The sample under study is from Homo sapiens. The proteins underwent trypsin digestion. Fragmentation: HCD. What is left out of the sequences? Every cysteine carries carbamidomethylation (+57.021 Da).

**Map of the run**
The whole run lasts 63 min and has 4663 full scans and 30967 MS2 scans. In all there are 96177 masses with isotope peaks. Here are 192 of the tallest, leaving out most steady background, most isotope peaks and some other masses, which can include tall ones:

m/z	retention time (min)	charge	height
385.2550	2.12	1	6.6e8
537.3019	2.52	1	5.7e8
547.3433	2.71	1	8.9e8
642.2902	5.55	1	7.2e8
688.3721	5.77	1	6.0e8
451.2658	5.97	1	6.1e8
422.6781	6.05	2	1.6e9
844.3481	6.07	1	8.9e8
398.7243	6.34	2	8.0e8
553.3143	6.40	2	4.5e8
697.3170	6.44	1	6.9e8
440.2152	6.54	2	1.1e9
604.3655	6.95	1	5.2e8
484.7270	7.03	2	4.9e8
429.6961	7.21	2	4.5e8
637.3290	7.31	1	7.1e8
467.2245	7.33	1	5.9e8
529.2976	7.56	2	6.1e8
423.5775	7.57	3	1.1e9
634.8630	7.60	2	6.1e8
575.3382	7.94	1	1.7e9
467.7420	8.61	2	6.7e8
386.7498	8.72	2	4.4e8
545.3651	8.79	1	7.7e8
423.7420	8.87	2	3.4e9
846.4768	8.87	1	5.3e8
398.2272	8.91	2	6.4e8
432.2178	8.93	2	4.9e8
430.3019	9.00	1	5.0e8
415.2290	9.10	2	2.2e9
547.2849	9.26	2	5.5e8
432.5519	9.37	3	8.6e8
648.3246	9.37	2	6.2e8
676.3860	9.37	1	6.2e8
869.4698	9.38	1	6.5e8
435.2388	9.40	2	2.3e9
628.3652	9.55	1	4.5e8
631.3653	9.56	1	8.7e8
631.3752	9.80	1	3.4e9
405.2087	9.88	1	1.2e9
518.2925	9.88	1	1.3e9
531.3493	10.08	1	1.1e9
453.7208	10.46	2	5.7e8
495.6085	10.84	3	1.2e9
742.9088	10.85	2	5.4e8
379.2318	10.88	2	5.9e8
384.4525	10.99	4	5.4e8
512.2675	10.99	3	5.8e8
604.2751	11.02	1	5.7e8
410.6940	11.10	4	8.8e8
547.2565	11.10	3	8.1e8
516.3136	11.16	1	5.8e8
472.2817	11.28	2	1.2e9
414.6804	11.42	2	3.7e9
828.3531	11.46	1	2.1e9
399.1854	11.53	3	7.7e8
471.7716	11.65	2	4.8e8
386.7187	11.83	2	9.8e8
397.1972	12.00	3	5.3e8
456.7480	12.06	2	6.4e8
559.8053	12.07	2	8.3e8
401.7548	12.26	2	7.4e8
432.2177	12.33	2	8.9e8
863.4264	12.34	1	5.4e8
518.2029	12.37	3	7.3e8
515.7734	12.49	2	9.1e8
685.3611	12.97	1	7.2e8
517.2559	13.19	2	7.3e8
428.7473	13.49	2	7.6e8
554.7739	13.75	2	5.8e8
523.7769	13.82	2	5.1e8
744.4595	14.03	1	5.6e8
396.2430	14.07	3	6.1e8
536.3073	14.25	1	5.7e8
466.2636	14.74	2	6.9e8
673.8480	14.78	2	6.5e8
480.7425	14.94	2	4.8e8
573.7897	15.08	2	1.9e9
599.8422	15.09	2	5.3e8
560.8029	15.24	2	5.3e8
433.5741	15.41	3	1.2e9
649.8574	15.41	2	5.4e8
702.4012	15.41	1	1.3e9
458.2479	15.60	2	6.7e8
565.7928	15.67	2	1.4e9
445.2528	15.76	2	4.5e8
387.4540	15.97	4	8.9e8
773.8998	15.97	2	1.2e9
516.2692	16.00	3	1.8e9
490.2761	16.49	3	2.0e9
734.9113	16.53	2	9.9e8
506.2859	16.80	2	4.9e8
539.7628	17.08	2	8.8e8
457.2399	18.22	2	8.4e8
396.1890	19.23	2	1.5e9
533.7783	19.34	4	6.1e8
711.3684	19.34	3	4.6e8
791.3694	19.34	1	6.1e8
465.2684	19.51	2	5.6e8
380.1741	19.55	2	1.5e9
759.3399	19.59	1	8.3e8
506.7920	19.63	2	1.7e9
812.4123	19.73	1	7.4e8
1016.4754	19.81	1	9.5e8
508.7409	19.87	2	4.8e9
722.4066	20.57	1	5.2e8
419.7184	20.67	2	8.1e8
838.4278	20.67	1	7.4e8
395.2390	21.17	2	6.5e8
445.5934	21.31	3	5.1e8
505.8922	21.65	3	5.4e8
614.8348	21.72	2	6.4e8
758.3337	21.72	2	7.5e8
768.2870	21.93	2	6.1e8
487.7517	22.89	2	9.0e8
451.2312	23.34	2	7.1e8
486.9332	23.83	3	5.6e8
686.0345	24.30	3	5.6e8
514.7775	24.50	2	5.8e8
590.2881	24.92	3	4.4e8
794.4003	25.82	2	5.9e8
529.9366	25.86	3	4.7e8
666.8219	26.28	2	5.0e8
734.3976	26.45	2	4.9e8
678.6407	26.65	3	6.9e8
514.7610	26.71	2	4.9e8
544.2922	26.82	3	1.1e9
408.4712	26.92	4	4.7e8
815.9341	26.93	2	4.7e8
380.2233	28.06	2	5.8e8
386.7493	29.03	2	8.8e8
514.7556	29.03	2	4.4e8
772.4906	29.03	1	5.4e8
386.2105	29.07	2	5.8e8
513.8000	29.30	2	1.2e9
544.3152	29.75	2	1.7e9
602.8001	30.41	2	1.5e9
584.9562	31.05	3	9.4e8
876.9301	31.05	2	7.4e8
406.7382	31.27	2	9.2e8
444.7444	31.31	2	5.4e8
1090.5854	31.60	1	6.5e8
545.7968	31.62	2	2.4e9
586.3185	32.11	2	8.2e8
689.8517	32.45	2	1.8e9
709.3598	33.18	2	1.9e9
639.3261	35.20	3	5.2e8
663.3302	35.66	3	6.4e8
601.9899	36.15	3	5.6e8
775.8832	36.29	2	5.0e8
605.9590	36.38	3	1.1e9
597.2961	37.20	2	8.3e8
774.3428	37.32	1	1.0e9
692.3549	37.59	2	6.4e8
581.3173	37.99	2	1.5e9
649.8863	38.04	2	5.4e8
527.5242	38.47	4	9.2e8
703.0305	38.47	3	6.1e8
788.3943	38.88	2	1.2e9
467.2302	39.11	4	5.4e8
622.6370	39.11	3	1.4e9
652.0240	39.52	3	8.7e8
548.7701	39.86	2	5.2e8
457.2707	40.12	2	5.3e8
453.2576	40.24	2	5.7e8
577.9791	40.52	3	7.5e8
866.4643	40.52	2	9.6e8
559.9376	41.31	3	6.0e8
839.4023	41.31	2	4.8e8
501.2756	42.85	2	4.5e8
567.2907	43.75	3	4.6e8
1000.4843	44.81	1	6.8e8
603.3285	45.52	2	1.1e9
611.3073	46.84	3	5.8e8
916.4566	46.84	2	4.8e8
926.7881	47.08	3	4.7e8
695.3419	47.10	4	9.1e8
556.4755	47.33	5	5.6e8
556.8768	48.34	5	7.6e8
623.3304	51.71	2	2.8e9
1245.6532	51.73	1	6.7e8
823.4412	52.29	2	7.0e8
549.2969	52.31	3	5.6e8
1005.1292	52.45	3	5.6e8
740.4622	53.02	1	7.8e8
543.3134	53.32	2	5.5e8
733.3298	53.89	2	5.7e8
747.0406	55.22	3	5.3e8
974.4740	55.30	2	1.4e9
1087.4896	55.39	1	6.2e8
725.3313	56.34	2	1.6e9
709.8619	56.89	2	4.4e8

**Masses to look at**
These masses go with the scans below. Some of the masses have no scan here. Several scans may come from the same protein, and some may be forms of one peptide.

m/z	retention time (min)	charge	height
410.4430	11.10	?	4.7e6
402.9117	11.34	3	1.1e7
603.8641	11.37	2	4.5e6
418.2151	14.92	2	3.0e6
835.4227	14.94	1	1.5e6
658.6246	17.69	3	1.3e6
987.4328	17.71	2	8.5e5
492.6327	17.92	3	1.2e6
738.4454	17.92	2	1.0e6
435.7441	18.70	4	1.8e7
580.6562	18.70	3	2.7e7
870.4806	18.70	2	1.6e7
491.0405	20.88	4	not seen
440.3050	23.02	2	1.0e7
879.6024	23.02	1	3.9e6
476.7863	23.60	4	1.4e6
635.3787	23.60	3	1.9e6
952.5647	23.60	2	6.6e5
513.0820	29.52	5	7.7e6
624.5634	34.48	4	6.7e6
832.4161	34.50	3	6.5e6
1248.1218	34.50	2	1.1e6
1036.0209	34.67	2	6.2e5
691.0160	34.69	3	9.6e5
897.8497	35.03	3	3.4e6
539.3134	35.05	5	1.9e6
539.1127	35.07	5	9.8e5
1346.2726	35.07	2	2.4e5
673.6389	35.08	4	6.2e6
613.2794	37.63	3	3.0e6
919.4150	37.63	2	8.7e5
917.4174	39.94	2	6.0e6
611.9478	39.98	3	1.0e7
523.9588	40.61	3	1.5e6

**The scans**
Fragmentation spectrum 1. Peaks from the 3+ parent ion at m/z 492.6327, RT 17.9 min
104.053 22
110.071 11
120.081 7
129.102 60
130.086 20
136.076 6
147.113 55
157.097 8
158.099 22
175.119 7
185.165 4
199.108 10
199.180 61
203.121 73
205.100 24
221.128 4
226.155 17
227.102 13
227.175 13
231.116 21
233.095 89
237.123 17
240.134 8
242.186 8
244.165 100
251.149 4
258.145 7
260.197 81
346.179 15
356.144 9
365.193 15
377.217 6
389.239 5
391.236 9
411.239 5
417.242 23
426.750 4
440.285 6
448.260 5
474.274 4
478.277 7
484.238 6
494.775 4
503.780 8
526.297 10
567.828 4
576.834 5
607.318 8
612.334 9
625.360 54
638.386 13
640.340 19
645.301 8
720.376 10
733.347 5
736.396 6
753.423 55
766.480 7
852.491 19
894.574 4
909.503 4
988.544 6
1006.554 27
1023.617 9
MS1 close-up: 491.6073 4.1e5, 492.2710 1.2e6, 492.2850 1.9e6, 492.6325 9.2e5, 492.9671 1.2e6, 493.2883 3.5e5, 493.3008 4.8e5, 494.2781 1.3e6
Explained peaks: y1 +K (147.113), y2 +P (244.165), y4 +PV (440.285), y6 +PT (638.386), y7 +K (766.480), y8 +K (894.574), y9 +E (1023.617), y10²⁺ +E (576.834), y11²⁺ +P (625.360), y11³⁺ (417.242), b2 +LI (227.175), y1-H2O (129.102), y1-NH3 (130.086), y2-H2O (226.155), y10-H2O²⁺ (567.828), b7-NH3²⁺ (411.239), a2 (199.180), internal PEE (356.144), internal PEEK (484.238), internal PEEKK (612.334)
Leading candidate: LIPEEKKPTPVPK
Confidence in the match: very high
Source protein: Titin (TTN, Q8WZ42)

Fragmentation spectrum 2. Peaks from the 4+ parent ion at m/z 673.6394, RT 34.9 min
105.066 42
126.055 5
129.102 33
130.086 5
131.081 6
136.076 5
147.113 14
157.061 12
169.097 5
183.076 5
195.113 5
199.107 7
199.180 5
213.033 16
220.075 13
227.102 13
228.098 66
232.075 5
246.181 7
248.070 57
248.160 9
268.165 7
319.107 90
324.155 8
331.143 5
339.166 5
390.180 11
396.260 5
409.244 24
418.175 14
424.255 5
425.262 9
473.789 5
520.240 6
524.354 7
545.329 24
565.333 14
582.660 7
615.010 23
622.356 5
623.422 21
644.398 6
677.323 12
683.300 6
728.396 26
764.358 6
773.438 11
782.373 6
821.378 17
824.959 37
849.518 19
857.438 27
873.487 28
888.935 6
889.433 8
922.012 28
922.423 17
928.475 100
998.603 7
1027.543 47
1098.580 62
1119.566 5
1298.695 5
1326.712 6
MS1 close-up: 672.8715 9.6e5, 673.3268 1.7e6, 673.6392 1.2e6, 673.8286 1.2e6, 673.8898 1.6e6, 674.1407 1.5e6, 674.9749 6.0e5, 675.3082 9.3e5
Explained peaks: y1 +K (147.113), y2 +T (248.160), y5 +PTV (545.329), y6 +V (644.398), y7 +E (773.438), y12 (1326.712), y15²⁺ +PPK (824.959), y16²⁺ +P (873.487), y16³⁺ (582.660), y17²⁺ +P (922.012), y17³⁺ (615.010), b5 (524.354), b6 +V (623.422), b8 +PE (849.518), b8²⁺ (425.262), b9²⁺ +P (473.789), y1-H2O (129.102), y1-NH3 (130.086), internal PAV (268.165), internal PEP (324.155), internal KPAV (396.260)
Leading candidate: VKKPAVPEPPPPKPVEEVEVPTVTK
Confidence in the match: high
Source protein: Titin (TTN, Q8WZ42)

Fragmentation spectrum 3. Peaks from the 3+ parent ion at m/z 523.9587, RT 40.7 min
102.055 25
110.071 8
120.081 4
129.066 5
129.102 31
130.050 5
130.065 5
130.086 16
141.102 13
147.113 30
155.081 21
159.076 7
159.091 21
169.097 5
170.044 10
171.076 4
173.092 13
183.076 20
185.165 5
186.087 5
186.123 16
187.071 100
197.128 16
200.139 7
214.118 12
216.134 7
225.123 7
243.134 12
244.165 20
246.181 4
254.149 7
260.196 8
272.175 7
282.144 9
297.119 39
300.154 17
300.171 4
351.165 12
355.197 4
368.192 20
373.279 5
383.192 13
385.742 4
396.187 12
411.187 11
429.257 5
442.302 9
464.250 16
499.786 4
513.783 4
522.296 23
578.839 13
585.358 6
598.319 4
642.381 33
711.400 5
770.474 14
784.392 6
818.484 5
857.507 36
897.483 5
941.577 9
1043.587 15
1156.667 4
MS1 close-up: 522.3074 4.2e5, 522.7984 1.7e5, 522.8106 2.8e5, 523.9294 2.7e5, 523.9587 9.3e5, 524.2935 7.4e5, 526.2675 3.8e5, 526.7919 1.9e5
Explained peaks: y1 +K (147.113), y2 +I (260.196), y3 +I (373.279), y5 +PD (585.358), y6 +G (642.381), y7 +K (770.474), y7²⁺ (385.742), y8 +S (857.507), y8²⁺ (429.257), y9 +W (1043.587), y9²⁺ (522.296), y10 +I (1156.667), y10²⁺ (578.839), y1-H2O (129.102), y1-NH3 (130.086), y9-NH3²⁺ (513.783), b2-H2O (183.076), b3-H2O (297.119), b4-H2O (396.187), a1 (102.055), a2 (173.092), internal GP (155.081), internal AN (186.087), internal KG (186.123), internal NV (214.118), internal SK (216.134), internal IW-CO (272.175), internal IW (300.171), internal GPDI (383.192), imm. W (159.091)
Leading candidate: EANVIWSKGPDIIK
Confidence in the match: very high
Source protein: Titin (TTN, Q8WZ42)

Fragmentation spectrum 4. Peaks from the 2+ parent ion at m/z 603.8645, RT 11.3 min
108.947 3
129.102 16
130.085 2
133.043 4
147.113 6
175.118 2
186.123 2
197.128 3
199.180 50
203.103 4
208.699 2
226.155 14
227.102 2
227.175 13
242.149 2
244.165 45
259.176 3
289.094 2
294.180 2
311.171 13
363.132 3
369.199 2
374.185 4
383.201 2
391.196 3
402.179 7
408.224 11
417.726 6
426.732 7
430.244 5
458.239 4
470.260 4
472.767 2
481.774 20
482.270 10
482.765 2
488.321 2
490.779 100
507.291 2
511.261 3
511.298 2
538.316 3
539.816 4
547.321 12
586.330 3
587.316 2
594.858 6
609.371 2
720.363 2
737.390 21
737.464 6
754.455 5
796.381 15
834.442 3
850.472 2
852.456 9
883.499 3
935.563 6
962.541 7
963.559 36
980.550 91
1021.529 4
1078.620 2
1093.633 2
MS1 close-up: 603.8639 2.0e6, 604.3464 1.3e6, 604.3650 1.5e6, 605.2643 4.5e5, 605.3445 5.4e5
Explained peaks: y1 +K (147.113), y2 +P (244.165), y4 +PE (470.260), y6 +RK (754.455), y7 +E (883.499), y8 +P (980.550), y8²⁺ (490.779), y9 +L (1093.633), y9²⁺ (547.321), b2 +LL (227.175), b5 +PER (609.371), b6 +K (737.464), b8 +PE (963.559), y1-H2O (129.102), y1-NH3 (130.085), y2-H2O (226.155), y8-H2O (962.541), y8-H2O²⁺ (481.774), y8-NH3²⁺ (482.270), y9-H2O²⁺ (538.316), a2 (199.180), a8 (935.563), parent-H2O²⁺ (594.858), internal PE (227.102), internal PER (383.201), internal PERK (511.298), internal PERKPE (737.390)
Leading candidate: LLPERKPEPK
Confidence in the match: very high
Source protein: Titin (TTN, Q8WZ42)

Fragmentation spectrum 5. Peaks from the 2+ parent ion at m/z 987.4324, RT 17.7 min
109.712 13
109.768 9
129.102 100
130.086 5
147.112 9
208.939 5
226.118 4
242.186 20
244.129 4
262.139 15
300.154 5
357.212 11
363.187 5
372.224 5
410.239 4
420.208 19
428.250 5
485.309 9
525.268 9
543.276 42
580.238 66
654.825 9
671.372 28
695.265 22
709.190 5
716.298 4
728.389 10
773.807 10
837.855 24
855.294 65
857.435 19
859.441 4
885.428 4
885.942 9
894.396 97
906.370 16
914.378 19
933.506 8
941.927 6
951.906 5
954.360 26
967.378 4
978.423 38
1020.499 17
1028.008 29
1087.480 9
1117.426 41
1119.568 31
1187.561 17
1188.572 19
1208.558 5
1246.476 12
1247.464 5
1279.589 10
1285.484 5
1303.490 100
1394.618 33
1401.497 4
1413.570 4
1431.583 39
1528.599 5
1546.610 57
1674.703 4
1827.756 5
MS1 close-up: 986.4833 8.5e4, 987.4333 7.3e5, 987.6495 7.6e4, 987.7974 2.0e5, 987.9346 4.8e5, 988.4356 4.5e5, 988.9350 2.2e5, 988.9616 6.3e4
Explained peaks: y1 +K (147.112), y2 +D (262.139), y3 +T (363.187), y4 +G (420.208), y5 +C (580.238), y6 +D (695.265), y7 +C (855.294), y8 +V (954.360), y9 +Y (1117.426), y10 +E (1246.476), y11 +G (1303.490), y12 +K (1431.583), y12²⁺ (716.298), y13 +D (1546.610), y13²⁺ (773.807), y14 +K (1674.703), y14²⁺ (837.855), y15²⁺ +L (894.396), y16²⁺ +D (951.906), b3 +ADL (300.154), b4 +K (428.250), b5 +D (543.276), b6 +K (671.372), b7 +G (728.389), b8 +E (857.435), b9 +Y (1020.499), b10 +V (1119.568), b11 +C (1279.589), b12 +D (1394.618), b16 (1827.756), b16²⁺ (914.378), y1-H2O (129.102), y1-NH3 (130.086), y2-H2O (244.129), y11-H2O (1285.484), y12-H2O (1413.570), y13-H2O (1528.599), b4-H2O (410.239), b5-H2O (525.268), parent-H2O²⁺ (978.423), internal LK (242.186), internal DLK (357.212), internal KDK (372.224), internal LKDK (485.309)
Leading candidate: ADLKDKGEYVCDCGTDK
Confidence in the match: very high
Source protein: Titin (TTN, Q8WZ42)

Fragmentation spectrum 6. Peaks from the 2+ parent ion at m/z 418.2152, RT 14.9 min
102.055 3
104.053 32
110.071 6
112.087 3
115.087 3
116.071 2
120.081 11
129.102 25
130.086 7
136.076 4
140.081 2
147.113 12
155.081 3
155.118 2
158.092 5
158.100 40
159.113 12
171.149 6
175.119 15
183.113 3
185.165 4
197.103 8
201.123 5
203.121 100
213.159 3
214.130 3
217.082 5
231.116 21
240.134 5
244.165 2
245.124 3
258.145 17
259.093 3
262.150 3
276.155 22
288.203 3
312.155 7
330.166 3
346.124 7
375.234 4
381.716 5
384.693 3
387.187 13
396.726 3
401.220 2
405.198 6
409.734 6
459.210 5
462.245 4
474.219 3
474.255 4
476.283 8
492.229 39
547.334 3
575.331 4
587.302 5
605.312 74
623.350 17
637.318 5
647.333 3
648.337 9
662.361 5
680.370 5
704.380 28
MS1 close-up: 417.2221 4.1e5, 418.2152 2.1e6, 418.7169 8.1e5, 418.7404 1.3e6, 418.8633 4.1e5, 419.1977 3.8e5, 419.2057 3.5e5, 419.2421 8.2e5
Explained peaks: y1 +K (147.113), y2 +E (276.155), y3 +E (405.198), y4 +S (492.229), y5 +I (605.312), y6 +V (704.380), b2 +MV (231.116), y1-H2O (129.102), y1-NH3 (130.086), y2-H2O (258.145), y3-H2O (387.187), y4-H2O (474.219), y5-H2O (587.302), a2 (203.121), internal IS-H2O (183.113), internal VI-CO (185.165), internal IS (201.123), internal VI (213.159), internal SE (217.082), internal EE (259.093), internal ISE-H2O (312.155), internal ISE (330.166), internal SEE (346.124), internal ISEE (459.210), imm. E (102.055), imm. M (104.053)
Leading candidate: MVISEEK
Confidence in the match: very high
Source protein: Titin (TTN, Q8WZ42)

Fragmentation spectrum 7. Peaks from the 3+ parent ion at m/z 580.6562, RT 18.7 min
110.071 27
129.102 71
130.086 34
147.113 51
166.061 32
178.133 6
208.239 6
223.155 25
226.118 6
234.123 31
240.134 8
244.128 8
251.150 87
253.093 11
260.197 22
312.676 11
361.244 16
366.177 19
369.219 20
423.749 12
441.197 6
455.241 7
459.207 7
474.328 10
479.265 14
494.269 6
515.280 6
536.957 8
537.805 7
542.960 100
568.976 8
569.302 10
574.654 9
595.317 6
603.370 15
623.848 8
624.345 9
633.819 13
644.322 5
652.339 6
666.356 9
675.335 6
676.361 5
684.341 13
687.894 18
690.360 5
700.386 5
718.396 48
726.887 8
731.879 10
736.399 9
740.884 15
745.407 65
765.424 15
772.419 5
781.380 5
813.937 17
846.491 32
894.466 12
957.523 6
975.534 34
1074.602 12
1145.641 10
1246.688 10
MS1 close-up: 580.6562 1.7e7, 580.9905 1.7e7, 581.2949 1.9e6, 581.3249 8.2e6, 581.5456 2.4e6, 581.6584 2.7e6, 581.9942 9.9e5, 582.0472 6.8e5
Explained peaks: y1 +K (147.113), y2 +L (260.197), y3 +T (361.244), y4 +I (474.328), y5 +E (603.370), y6 +D (718.396), y7 +K (846.491), y7²⁺ (423.749), y8 +E (975.534), y9 +V (1074.602), y9²⁺ (537.805), y10 +A (1145.641), y11 +T (1246.688), y11²⁺ (623.848), y12²⁺ +K (687.894), y13²⁺ +D (745.407), y14²⁺ +H (813.937), y14³⁺ (542.960), b2 +LH (251.150), b3 +D (366.177), b4 +K (494.269), b5 +T (595.317), b6 +A (666.356), b7 +V (765.424), b8 +E (894.466), b10²⁺ +KD (569.302), b11²⁺ +E (633.819), b12²⁺ +I (690.360), b13²⁺ +T (740.884), y1-H2O (129.102), y1-NH3 (130.086), y6-H2O (700.386), y8-H2O (957.523), y8-H2O²⁺ (479.265), y13-H2O²⁺ (736.399), b13-H2O²⁺ (731.879), a2 (223.155), parent-H2O³⁺ (574.654), internal DK (244.128), internal HD (253.093), internal DEIT (459.207), imm. H (110.071), y11²⁺ 13C (624.345)
Leading candidate: LHDKTAVEKDEITLK
Confidence in the match: very high
Source protein: Titin (TTN, Q8WZ42)

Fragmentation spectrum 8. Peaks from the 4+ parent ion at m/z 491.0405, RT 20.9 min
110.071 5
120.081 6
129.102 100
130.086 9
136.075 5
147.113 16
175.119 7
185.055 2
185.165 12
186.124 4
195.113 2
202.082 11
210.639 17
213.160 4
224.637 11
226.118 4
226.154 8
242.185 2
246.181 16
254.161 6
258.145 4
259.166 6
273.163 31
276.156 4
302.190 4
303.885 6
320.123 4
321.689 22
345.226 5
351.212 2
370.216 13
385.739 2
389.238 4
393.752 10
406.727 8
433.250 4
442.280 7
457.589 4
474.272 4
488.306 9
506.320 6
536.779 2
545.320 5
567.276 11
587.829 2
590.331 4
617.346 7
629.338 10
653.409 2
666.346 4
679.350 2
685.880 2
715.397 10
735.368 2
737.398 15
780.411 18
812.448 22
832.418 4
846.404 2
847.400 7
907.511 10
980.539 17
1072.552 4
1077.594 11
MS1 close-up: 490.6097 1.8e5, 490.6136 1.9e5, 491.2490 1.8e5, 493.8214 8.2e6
Explained peaks: y1 +K (147.113), y2 +V (246.181), y6 (715.397), y7 +P (812.448), y7²⁺ (406.727), y9 +PA (980.539), y10 +P (1077.594), y11²⁺ +P (587.829), b2 +LK (242.185), b6²⁺ (345.226), b7²⁺ +P (393.752), b8²⁺ +P (442.280), b17²⁺ (907.511), y1-H2O (129.102), y1-NH3 (130.086), internal PRP (351.212), internal PRPPP (545.320), internal PPKED (567.276), internal PPKEDV (666.346)
Leading candidate: LKPRPPPPPPAPPKEDVK picked at isotope +1
Confidence in the match: very high
Source protein: Titin (TTN, Q8WZ42)

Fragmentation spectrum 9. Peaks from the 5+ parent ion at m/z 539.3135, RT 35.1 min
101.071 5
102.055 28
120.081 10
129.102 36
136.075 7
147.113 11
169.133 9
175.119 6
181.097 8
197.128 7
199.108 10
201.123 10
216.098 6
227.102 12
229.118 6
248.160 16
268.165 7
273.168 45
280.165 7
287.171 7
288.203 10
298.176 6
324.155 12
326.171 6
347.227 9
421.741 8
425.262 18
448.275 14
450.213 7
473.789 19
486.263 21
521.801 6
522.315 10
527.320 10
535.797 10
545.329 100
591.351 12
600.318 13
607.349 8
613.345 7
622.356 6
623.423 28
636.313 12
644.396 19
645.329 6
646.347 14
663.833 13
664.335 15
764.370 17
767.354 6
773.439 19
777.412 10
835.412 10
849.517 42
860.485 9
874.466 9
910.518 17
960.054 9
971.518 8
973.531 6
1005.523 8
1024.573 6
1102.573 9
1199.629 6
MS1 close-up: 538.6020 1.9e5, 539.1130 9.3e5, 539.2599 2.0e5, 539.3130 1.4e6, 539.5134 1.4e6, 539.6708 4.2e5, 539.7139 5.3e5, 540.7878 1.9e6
Explained peaks: y1 +K (147.113), y2 +T (248.160), y3 +V (347.227), y4 +T (448.275), y5 +P (545.329), y5²⁺ (273.168), y6 +V (644.396), y7 +E (773.439), b6 (623.423), b8 +PE (849.517), b8²⁺ (425.262), b9²⁺ +P (473.789), b10²⁺ +P (522.315), b17²⁺ (910.518), b17³⁺ (607.349), b18²⁺ +V (960.054), b19²⁺ +E (1024.573), y1-H2O (129.102), y5-H2O (527.320), internal VP-CO (169.133), internal PT-H2O (181.097), internal VP (197.128), internal PT (199.108), internal TV (201.123), internal PE (227.102), internal VE (229.118), internal PAV (268.165), internal VPT-H2O (280.165), internal VPT (298.176), internal PEP (324.155), internal VPE (326.171), imm. E (102.055)
Leading candidate: VKKPAVPEPPPPKPVEEVEVPTVTK picked at isotope +1
Confidence in the match: very high
Source protein: Titin (TTN, Q8WZ42)

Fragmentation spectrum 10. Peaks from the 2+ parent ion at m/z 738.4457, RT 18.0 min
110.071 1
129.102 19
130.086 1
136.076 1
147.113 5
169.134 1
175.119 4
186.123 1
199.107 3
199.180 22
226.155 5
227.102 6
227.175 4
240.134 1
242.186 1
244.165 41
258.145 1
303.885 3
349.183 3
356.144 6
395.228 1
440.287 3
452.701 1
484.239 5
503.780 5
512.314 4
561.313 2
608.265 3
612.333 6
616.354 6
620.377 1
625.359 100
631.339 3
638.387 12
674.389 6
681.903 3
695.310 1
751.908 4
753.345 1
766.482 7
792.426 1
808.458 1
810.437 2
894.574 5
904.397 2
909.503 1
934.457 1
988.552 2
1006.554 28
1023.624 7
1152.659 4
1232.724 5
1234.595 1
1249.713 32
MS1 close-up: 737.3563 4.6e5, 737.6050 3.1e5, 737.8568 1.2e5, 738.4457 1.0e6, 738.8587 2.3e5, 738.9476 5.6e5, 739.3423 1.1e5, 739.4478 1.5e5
The same neutral mass as scan 1, in a different charge state and at about the same time. Shared peaks include scan 1's y1, y2, y4, y6, y7, y8, y9 and y11²⁺.
Explained peaks: y1 +K (147.113), y2 +P (244.165), y4 +PV (440.287), y6 +PT (638.387), y7 +K (766.482), y8 +K (894.574), y9 +E (1023.624), y9²⁺ (512.314), y10 +E (1152.659), y11 +P (1249.713), y11²⁺ (625.359), y12²⁺ +I (681.903), b2 +LI (227.175), b11 (1232.724), y1-H2O (129.102), y1-NH3 (130.086), y2-H2O (226.155), y6-H2O (620.377), y11-H2O²⁺ (616.354), a2 (199.180), internal PT (199.107), internal PE (227.102), internal EK-H2O (240.134), internal EK (258.145), internal PEE (356.144), internal PTPV (395.228), internal PEEK (484.239), internal PEEKK (612.333)
Leading candidate: LIPEEKKPTPVPK
Confidence in the match: very high
Source protein: Titin (TTN, Q8WZ42)

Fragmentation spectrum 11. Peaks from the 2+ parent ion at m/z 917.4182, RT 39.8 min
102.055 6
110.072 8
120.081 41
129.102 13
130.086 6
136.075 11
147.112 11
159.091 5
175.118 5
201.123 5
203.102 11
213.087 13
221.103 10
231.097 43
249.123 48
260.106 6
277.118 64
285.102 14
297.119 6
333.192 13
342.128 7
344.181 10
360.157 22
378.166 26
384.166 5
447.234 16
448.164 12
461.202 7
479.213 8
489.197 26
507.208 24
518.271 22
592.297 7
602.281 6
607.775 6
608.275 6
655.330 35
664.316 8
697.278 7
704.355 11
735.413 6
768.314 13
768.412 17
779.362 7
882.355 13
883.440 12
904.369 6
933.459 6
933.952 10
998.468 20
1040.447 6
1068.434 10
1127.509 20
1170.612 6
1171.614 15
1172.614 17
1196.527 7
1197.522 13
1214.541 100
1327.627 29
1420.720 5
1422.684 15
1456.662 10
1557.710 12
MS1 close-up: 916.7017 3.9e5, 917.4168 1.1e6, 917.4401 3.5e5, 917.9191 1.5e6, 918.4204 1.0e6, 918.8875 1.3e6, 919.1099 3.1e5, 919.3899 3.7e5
Explained peaks: y1 +K (147.112), y2 +W (333.192), y3 +N (447.234), y4 +A (518.271), y5 +H (655.330), y6 +I (768.412), y7 +D (883.440), y8 +D (998.468), y9 +E (1127.509), y10 +S (1214.541), y10²⁺ (607.775), y11 +I (1327.627), y11²⁺ (664.316), y12 +E (1456.662), y13 +T (1557.710), y13²⁺ (779.362), b2 +FE (277.118), b3 +T (378.166), b4 +E (507.208), y1-H2O (129.102), y1-NH3 (130.086), y10-H2O (1196.527), y10-NH3 (1197.522), b3-H2O (360.157), b4-H2O (489.197), b5-H2O (602.281), a2 (249.123), a4 (479.213), internal IS (201.123), internal ET-CO (203.102), internal ET-H2O (213.087), internal ET (231.097), internal TEI (344.181), imm. E (102.055), imm. H (110.072), imm. F (120.081), imm. W (159.091), y10²⁺ 13C (608.275)
Leading candidate: FETEISEDDIHANWK
Confidence in the match: very high
Source protein: Titin (TTN, Q8WZ42)

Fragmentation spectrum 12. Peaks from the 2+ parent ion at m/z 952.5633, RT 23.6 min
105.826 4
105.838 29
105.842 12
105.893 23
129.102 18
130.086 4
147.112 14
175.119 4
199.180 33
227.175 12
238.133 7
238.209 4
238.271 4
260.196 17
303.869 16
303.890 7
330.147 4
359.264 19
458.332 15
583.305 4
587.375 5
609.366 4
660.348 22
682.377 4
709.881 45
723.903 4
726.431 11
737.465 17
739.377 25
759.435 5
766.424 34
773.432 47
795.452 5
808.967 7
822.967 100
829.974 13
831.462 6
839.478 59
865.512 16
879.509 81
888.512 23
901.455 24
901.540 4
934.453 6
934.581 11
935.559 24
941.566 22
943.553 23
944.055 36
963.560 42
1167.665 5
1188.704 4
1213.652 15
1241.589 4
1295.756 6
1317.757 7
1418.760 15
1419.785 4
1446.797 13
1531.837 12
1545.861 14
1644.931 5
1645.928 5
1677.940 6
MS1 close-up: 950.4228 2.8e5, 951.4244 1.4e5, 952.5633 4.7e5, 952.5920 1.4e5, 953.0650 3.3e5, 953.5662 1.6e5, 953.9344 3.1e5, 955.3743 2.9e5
Against scan 4, this peptide measures about 697.40 Da heavier. Recurring here: scan 4's b2, b5, b6, b8 and y1. Moved by the same mass, divided by the ion's charge: scan 4's y2 to 941.566 (y8 here), y4 to 1167.665 (y10 here), y8 to 1677.940 (y14 here), y8²⁺ to 839.478 (y14²⁺ here).
Explained peaks: y1 +K (147.112), y2 +L (260.196), y3 +V (359.264), y4 +V (458.332), y5 +E (587.375), y8 +PKE (941.566), y10 +PE (1167.665), y11 +K (1295.756), y12²⁺ +R (726.431), y14 +PE (1677.940), y14²⁺ (839.478), b2 +LL (227.175), b5 +PER (609.366), b6 +K (737.465), b8 +PE (963.560), b10 +PK (1188.704), b11 +E (1317.757), b12 +E (1446.797), b12²⁺ (723.903), b13 +V (1545.861), b13²⁺ (773.432), b14 +V (1644.931), b14²⁺ (822.967), b15²⁺ +L (879.509), y1-H2O (129.102), y1-NH3 (130.086), a2 (199.180), a8 (935.559), parent-H2O²⁺ (943.553), parent-NH3²⁺ (944.055), internal PKEEV (583.305), internal PKEEVV (682.377), b14 13C (1645.928)
Leading candidate: LLPERKPEPKEEVVLK
Confidence in the match: very high
Source protein: Titin (TTN, Q8WZ42)

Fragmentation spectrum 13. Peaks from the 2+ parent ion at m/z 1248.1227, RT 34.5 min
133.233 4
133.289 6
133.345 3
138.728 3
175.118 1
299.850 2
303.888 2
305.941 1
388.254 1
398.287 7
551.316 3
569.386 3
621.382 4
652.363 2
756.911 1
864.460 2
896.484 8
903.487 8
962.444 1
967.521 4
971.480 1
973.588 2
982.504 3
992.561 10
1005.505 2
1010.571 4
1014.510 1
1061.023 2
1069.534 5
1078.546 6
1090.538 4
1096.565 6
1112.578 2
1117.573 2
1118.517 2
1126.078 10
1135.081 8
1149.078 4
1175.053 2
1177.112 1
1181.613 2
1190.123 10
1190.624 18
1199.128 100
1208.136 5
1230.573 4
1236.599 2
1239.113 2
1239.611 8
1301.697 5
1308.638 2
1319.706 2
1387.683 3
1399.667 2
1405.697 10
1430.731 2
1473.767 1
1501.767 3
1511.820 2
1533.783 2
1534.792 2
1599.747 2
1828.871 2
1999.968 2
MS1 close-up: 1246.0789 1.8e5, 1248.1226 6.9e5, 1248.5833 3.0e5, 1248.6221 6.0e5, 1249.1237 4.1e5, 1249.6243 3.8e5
Explained peaks: y3 +QLK (388.254), y4 +Y (551.316), y5 +T (652.363), y7 +PF (896.484), y8 +A (967.521), y9 +E (1096.565), y11 +PD (1308.638), y12 +P (1405.697), y13 +K (1533.783), b3 +KLR (398.287), b9 (962.444), b10 +K (1090.538), b13 +PPD (1399.667), b15 +EA (1599.747), b20²⁺ (1118.517), b21²⁺ +L (1175.053), y9-H2O (1078.546), y12-H2O (1387.683), y19-H3PO4 (1999.968), y21-H3PO4²⁺ (1135.081), b6-H3PO4 (621.382), b9-H3PO4 (864.460), b10-H3PO4 (992.561), b13-H3PO4 (1301.697), b14-H3PO4 (1430.731), b15-H3PO4 (1501.767), b19-H3PO4²⁺ (1005.505), b20-H3PO4²⁺ (1069.534), b21-H3PO4²⁺ (1126.078), parent-H3PO4²⁺ (1199.128), parent-H2O²⁺ (1239.113), parent-NH3²⁺ (1239.611), y13 13C (1534.792)
Leading candidate: KLRPGS[+79.9663]GGEKPPDEAPFTYQLK
Confidence in the match: high
Source protein: Titin (TTN, Q8WZ42)

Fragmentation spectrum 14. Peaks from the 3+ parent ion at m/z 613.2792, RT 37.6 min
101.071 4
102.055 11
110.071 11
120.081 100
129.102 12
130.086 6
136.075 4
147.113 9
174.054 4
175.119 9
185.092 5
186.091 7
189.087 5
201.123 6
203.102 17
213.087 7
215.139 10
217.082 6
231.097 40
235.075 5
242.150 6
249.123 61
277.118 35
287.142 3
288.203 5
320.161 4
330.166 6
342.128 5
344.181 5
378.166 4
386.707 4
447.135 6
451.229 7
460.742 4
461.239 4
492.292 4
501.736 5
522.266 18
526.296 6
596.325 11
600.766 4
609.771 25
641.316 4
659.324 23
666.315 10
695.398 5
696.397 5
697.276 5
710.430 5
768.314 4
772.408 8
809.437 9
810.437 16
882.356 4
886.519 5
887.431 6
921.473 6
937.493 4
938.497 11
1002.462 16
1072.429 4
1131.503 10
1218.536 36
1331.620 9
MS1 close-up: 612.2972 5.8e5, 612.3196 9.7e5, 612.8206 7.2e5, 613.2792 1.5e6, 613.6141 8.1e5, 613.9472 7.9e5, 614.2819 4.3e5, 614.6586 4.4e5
Relative to scan 11, the neutral mass is about 3.99 Da heavier. Recurring here: that scan's b2, b3 and y1. Shifted by that mass: that scan's y3 to 451.229, y4 to 522.266, y5 to 659.324, y6 to 772.408, y7 to 887.431.
Explained peaks: y1 +K (147.113), y3 +NW[+3.9949] (451.229), y4 +A (522.266), y5 +H (659.324), y5²⁺ (330.166), y6 +I (772.408), y6²⁺ (386.707), y7 +D (887.431), y8 +D (1002.462), y8²⁺ (501.736), y9 +E (1131.503), y10 +S (1218.536), y10²⁺ (609.771), y11 +I (1331.620), y11²⁺ (666.315), b2 +FE (277.118), b3 +T (378.166), y1-H2O (129.102), y1-NH3 (130.086), y2-NH3 (320.161), y10-H2O²⁺ (600.766), a2 (249.123), internal SE-CO (189.087), internal IS (201.123), internal ET-CO (203.102), internal ET-H2O (213.087), internal SE (217.082), internal ET (231.097), internal TEI (344.181), internal SEDD (447.135), imm. E (102.055), imm. H (110.071), imm. F (120.081)
Leading candidate: FETEISEDDIHANW[+3.9949]K
Confidence in the match: high
Source protein: Titin (TTN, Q8WZ42)

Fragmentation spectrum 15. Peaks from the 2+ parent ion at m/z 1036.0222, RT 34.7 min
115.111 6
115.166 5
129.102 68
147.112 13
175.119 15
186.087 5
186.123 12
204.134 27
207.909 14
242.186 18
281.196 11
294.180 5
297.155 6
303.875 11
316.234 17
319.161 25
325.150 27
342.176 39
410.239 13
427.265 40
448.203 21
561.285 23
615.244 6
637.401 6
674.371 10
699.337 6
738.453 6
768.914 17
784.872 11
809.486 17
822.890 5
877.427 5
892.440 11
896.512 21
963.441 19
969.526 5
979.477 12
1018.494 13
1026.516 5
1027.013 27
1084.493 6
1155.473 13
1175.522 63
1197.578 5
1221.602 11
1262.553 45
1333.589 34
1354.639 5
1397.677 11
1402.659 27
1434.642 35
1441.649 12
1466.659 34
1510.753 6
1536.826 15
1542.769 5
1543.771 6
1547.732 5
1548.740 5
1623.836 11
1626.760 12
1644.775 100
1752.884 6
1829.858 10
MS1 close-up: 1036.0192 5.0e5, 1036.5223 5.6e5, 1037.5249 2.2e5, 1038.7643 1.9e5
Explained peaks: y1 +K (147.112), y2 +G (204.134), y3 +D (319.161), y4 +E (448.203), y5 +I (561.285), y6 +I (674.371), y8 +CE (963.441), y10 +PD (1175.522), y11 +S (1262.553), y12 +A (1333.589), y13 +T (1434.642), y14 +L (1547.732), y15 +P (1644.775), y15²⁺ (822.890), y17 +GQ (1829.858), y18²⁺ +K (979.477), b2 +LK (242.186), b4 +GQ (427.265), b6 +PL (637.401), b7 +T (738.453), b8 +A (809.486), b9 +S (896.512), b13 (1397.677), b13²⁺ (699.337), b14 +I (1510.753), b15 +I (1623.836), b16 +E (1752.884), y1-H2O (129.102), y2-H2O (186.123), y15-H2O (1626.760), b3-H2O (281.196), b4-NH3 (410.239), parent-H2O²⁺ (1027.013), internal GQ (186.087), internal PDCEI (615.244), y14 13C (1548.740)
Leading candidate: LKGQPLTASPDCEIIEDGK
Confidence in the match: very high
Source protein: Titin (TTN, Q8WZ42)

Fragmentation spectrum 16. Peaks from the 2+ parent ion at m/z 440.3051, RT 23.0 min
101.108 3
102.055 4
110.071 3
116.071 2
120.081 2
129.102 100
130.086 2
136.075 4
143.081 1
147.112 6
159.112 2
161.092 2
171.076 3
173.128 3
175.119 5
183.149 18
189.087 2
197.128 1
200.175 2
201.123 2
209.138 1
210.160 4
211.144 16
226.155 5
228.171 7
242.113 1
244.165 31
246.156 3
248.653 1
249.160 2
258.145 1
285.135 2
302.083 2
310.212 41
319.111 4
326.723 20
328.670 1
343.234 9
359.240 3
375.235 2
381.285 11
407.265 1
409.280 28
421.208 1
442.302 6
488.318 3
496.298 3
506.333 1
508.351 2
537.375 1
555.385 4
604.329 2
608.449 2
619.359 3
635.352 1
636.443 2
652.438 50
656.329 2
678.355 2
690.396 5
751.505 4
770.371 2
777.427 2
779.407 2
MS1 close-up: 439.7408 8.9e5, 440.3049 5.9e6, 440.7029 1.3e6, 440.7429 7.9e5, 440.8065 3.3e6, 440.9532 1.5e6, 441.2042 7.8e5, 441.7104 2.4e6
Explained peaks: y1 +K (147.112), y2 +P (244.165), y3 +V (343.234), y4 +V (442.302), y5 +L (555.385), y6 +P (652.438), y6²⁺ (326.723), y7 +V (751.505), b2 +KV (228.171), b5 +PLV (537.375), b6 +V (636.443), y1-H2O (129.102), y1-NH3 (130.086), y2-H2O (226.155), b2-H2O (210.160), b2-NH3 (211.144), b6-NH3²⁺ (310.212), a1 (101.108), a2 (200.175), a6 (608.449), internal VP (197.128), internal VPLV (409.280), internal PLVVP (506.333)
Leading candidate: KVPLVVPK
Confidence in the match: very high
Source protein: Titin (TTN, Q8WZ42)

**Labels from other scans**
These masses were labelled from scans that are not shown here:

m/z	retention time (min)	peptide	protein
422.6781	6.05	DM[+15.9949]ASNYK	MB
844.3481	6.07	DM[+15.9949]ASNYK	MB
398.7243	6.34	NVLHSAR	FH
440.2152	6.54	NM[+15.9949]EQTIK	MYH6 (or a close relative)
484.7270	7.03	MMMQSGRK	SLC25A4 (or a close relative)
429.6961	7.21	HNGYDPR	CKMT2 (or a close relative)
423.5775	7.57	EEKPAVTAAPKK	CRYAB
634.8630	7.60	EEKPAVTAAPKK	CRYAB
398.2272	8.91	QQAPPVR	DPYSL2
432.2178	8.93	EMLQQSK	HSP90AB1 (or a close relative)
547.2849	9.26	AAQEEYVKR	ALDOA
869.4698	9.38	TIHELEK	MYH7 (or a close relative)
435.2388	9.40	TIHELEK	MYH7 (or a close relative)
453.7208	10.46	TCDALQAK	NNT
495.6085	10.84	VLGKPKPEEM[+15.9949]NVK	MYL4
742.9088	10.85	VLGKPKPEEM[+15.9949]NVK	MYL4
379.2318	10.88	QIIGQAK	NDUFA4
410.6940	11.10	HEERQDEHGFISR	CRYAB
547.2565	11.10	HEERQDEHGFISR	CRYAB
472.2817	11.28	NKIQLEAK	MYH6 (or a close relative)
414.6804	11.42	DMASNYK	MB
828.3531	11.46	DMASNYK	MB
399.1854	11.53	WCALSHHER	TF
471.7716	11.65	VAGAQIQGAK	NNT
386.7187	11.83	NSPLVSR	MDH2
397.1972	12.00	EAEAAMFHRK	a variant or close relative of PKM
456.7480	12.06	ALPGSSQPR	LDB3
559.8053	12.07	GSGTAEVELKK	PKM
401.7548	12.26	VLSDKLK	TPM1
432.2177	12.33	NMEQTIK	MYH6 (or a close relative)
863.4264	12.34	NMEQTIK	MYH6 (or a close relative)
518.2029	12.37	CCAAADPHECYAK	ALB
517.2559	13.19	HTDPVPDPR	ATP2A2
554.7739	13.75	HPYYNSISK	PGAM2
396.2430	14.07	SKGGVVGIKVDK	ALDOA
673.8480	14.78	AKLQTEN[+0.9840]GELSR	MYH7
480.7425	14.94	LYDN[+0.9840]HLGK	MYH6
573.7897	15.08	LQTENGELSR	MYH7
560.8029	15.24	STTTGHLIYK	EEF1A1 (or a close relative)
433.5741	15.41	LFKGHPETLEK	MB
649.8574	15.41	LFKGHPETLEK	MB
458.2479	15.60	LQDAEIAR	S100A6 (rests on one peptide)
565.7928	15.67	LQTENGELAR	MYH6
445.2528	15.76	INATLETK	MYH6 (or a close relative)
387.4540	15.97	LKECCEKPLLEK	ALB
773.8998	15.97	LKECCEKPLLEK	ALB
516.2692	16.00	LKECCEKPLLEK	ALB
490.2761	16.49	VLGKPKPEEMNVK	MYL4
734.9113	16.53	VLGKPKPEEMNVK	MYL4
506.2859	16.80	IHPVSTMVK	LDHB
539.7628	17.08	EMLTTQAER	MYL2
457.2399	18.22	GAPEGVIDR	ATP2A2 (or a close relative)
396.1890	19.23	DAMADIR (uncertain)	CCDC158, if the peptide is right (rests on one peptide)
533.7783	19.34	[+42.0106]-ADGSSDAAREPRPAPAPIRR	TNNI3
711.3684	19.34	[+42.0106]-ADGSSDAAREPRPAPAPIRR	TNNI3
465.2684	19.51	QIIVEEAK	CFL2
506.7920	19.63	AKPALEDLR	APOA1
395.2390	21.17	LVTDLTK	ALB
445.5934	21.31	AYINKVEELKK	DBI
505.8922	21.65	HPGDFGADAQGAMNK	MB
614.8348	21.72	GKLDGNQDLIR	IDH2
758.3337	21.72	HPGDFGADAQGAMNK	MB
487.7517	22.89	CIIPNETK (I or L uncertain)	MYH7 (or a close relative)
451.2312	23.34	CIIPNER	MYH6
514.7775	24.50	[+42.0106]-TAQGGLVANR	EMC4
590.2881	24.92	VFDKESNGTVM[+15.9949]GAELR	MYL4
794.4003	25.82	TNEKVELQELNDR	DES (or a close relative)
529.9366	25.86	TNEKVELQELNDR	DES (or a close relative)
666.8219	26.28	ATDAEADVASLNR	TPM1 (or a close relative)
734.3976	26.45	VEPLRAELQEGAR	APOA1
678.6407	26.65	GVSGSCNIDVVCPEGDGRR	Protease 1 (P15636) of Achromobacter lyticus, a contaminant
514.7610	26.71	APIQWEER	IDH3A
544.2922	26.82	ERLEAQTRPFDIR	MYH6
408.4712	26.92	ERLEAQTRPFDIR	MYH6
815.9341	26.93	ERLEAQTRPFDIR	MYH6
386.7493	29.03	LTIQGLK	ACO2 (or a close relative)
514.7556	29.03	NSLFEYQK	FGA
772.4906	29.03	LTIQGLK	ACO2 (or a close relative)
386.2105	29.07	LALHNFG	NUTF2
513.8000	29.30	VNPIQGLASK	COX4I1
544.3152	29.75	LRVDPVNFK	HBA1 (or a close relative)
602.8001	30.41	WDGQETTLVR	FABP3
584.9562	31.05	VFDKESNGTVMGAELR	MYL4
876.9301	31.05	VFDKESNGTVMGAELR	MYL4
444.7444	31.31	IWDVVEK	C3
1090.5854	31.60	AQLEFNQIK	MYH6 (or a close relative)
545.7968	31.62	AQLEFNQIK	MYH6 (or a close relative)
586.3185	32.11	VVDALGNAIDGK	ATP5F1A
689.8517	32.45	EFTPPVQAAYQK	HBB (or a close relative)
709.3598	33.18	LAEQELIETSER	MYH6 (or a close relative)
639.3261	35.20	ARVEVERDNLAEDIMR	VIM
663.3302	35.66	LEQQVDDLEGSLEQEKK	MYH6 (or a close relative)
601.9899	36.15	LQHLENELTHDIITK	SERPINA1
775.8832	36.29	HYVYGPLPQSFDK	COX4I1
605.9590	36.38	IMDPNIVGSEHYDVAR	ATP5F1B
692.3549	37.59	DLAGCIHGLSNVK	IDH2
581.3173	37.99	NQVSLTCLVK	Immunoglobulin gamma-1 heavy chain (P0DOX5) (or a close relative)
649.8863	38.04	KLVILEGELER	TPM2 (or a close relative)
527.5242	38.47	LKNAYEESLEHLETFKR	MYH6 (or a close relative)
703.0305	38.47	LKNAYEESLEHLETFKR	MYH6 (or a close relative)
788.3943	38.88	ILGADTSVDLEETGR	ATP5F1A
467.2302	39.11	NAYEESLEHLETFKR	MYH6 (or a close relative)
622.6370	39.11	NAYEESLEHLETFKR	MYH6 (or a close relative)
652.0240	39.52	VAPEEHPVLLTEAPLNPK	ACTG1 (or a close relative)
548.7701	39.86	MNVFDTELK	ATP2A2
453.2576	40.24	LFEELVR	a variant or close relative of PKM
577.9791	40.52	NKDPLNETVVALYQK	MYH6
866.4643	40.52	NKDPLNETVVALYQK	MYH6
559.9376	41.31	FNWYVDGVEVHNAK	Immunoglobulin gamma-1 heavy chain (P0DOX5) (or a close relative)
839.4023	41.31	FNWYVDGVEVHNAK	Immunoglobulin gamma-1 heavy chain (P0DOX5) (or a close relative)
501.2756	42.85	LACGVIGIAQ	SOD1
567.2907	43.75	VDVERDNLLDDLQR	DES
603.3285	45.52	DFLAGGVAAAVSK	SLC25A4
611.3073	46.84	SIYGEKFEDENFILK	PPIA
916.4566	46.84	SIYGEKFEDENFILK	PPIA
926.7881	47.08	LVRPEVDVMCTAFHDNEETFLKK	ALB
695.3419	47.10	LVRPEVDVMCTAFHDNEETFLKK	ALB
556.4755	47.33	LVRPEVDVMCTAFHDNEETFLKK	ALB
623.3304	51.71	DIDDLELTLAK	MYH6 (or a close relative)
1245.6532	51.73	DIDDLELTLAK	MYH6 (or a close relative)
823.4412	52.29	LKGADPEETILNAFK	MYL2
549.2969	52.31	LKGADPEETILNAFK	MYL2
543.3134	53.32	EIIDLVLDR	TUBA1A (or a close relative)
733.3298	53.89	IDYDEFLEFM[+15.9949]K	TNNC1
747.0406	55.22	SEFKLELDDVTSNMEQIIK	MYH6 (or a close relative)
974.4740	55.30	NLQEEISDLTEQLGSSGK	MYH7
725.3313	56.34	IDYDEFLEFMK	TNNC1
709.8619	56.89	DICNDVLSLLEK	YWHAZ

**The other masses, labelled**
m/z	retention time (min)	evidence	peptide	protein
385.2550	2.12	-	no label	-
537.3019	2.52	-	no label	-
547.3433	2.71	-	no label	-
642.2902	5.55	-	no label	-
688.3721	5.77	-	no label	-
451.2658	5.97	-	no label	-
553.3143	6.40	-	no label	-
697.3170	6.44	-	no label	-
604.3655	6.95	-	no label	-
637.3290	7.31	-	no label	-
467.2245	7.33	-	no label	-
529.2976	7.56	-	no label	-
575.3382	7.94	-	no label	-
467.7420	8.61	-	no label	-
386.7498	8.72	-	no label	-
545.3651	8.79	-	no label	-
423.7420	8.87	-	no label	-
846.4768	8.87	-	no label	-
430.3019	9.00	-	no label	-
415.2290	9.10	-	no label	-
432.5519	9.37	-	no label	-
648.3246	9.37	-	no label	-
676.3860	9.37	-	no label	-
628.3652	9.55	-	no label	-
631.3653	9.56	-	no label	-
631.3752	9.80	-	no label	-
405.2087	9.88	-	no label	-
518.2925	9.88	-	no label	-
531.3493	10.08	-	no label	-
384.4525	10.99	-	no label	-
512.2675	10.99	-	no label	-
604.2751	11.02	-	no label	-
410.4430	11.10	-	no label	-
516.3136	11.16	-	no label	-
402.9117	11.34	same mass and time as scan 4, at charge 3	LLPERKPEPK	TTN
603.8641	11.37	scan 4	LLPERKPEPK	TTN
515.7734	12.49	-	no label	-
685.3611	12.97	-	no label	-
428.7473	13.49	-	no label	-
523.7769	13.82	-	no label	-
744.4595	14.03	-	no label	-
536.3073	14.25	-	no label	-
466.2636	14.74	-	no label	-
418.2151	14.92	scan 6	MVISEEK	TTN
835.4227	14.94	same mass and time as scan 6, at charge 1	MVISEEK	TTN
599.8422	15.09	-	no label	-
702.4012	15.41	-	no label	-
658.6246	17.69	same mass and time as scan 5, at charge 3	ADLKDKGEYVCDCGTDK	TTN
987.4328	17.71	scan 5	ADLKDKGEYVCDCGTDK	TTN
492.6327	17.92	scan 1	LIPEEKKPTPVPK	TTN
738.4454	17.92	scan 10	LIPEEKKPTPVPK	TTN
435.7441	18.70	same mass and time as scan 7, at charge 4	LHDKTAVEKDEITLK	TTN
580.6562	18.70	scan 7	LHDKTAVEKDEITLK	TTN
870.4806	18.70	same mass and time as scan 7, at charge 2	LHDKTAVEKDEITLK	TTN
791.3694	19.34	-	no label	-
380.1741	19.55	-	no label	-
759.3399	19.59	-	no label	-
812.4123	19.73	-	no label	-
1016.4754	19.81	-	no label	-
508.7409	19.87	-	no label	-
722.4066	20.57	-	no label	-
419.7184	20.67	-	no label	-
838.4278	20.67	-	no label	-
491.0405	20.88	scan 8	LKPRPPPPPPAPPKEDVK picked at isotope +1	TTN
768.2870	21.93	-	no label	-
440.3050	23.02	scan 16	KVPLVVPK	TTN
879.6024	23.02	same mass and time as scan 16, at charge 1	KVPLVVPK	TTN
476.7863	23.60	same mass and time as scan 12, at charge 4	LLPERKPEPKEEVVLK	TTN
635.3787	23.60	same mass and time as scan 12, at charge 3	LLPERKPEPKEEVVLK	TTN
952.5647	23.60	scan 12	LLPERKPEPKEEVVLK	TTN
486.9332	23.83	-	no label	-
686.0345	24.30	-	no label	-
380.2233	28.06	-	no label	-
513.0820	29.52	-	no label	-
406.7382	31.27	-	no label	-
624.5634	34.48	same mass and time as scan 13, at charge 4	KLRPGS[+79.9663]GGEKPPDEAPFTYQLK	TTN
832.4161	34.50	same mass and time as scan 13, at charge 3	KLRPGS[+79.9663]GGEKPPDEAPFTYQLK	TTN
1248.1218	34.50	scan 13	KLRPGS[+79.9663]GGEKPPDEAPFTYQLK	TTN
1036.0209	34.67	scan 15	LKGQPLTASPDCEIIEDGK	TTN
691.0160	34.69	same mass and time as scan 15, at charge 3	LKGQPLTASPDCEIIEDGK	TTN
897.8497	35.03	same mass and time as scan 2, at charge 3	VKKPAVPEPPPPKPVEEVEVPTVTK	TTN
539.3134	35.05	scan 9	VKKPAVPEPPPPKPVEEVEVPTVTK picked at isotope +1	TTN
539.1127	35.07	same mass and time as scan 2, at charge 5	VKKPAVPEPPPPKPVEEVEVPTVTK	TTN
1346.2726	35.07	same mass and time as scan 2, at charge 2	VKKPAVPEPPPPKPVEEVEVPTVTK	TTN
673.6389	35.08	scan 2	VKKPAVPEPPPPKPVEEVEVPTVTK	TTN
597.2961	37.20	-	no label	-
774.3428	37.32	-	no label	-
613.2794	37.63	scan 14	FETEISEDDIHANW[+3.9949]K	TTN
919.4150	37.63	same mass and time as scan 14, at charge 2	FETEISEDDIHANW[+3.9949]K	TTN
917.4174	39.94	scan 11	FETEISEDDIHANWK	TTN
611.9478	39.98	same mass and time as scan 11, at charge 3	FETEISEDDIHANWK	TTN
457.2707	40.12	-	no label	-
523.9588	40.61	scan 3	EANVIWSKGPDIIK	TTN
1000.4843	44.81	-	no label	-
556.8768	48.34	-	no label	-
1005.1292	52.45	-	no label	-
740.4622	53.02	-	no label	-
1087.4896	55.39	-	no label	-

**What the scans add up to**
- Scans 1, 2, 3, 4, 5, 6, 7, 8, 9, 10, 11, 12, 13, 14, 15 and 16: 13 peptides of Titin (TTN, Q8WZ42). These scans cover residues 10167-10173, 10994-11006, 11660-11667, 11804-11821, 11862-11877, 11899-11923, 12017-12038, 12439-12452, 12596-12610, 12650-12666, 12712-12730 and 13053-13067 of its 34350 residues.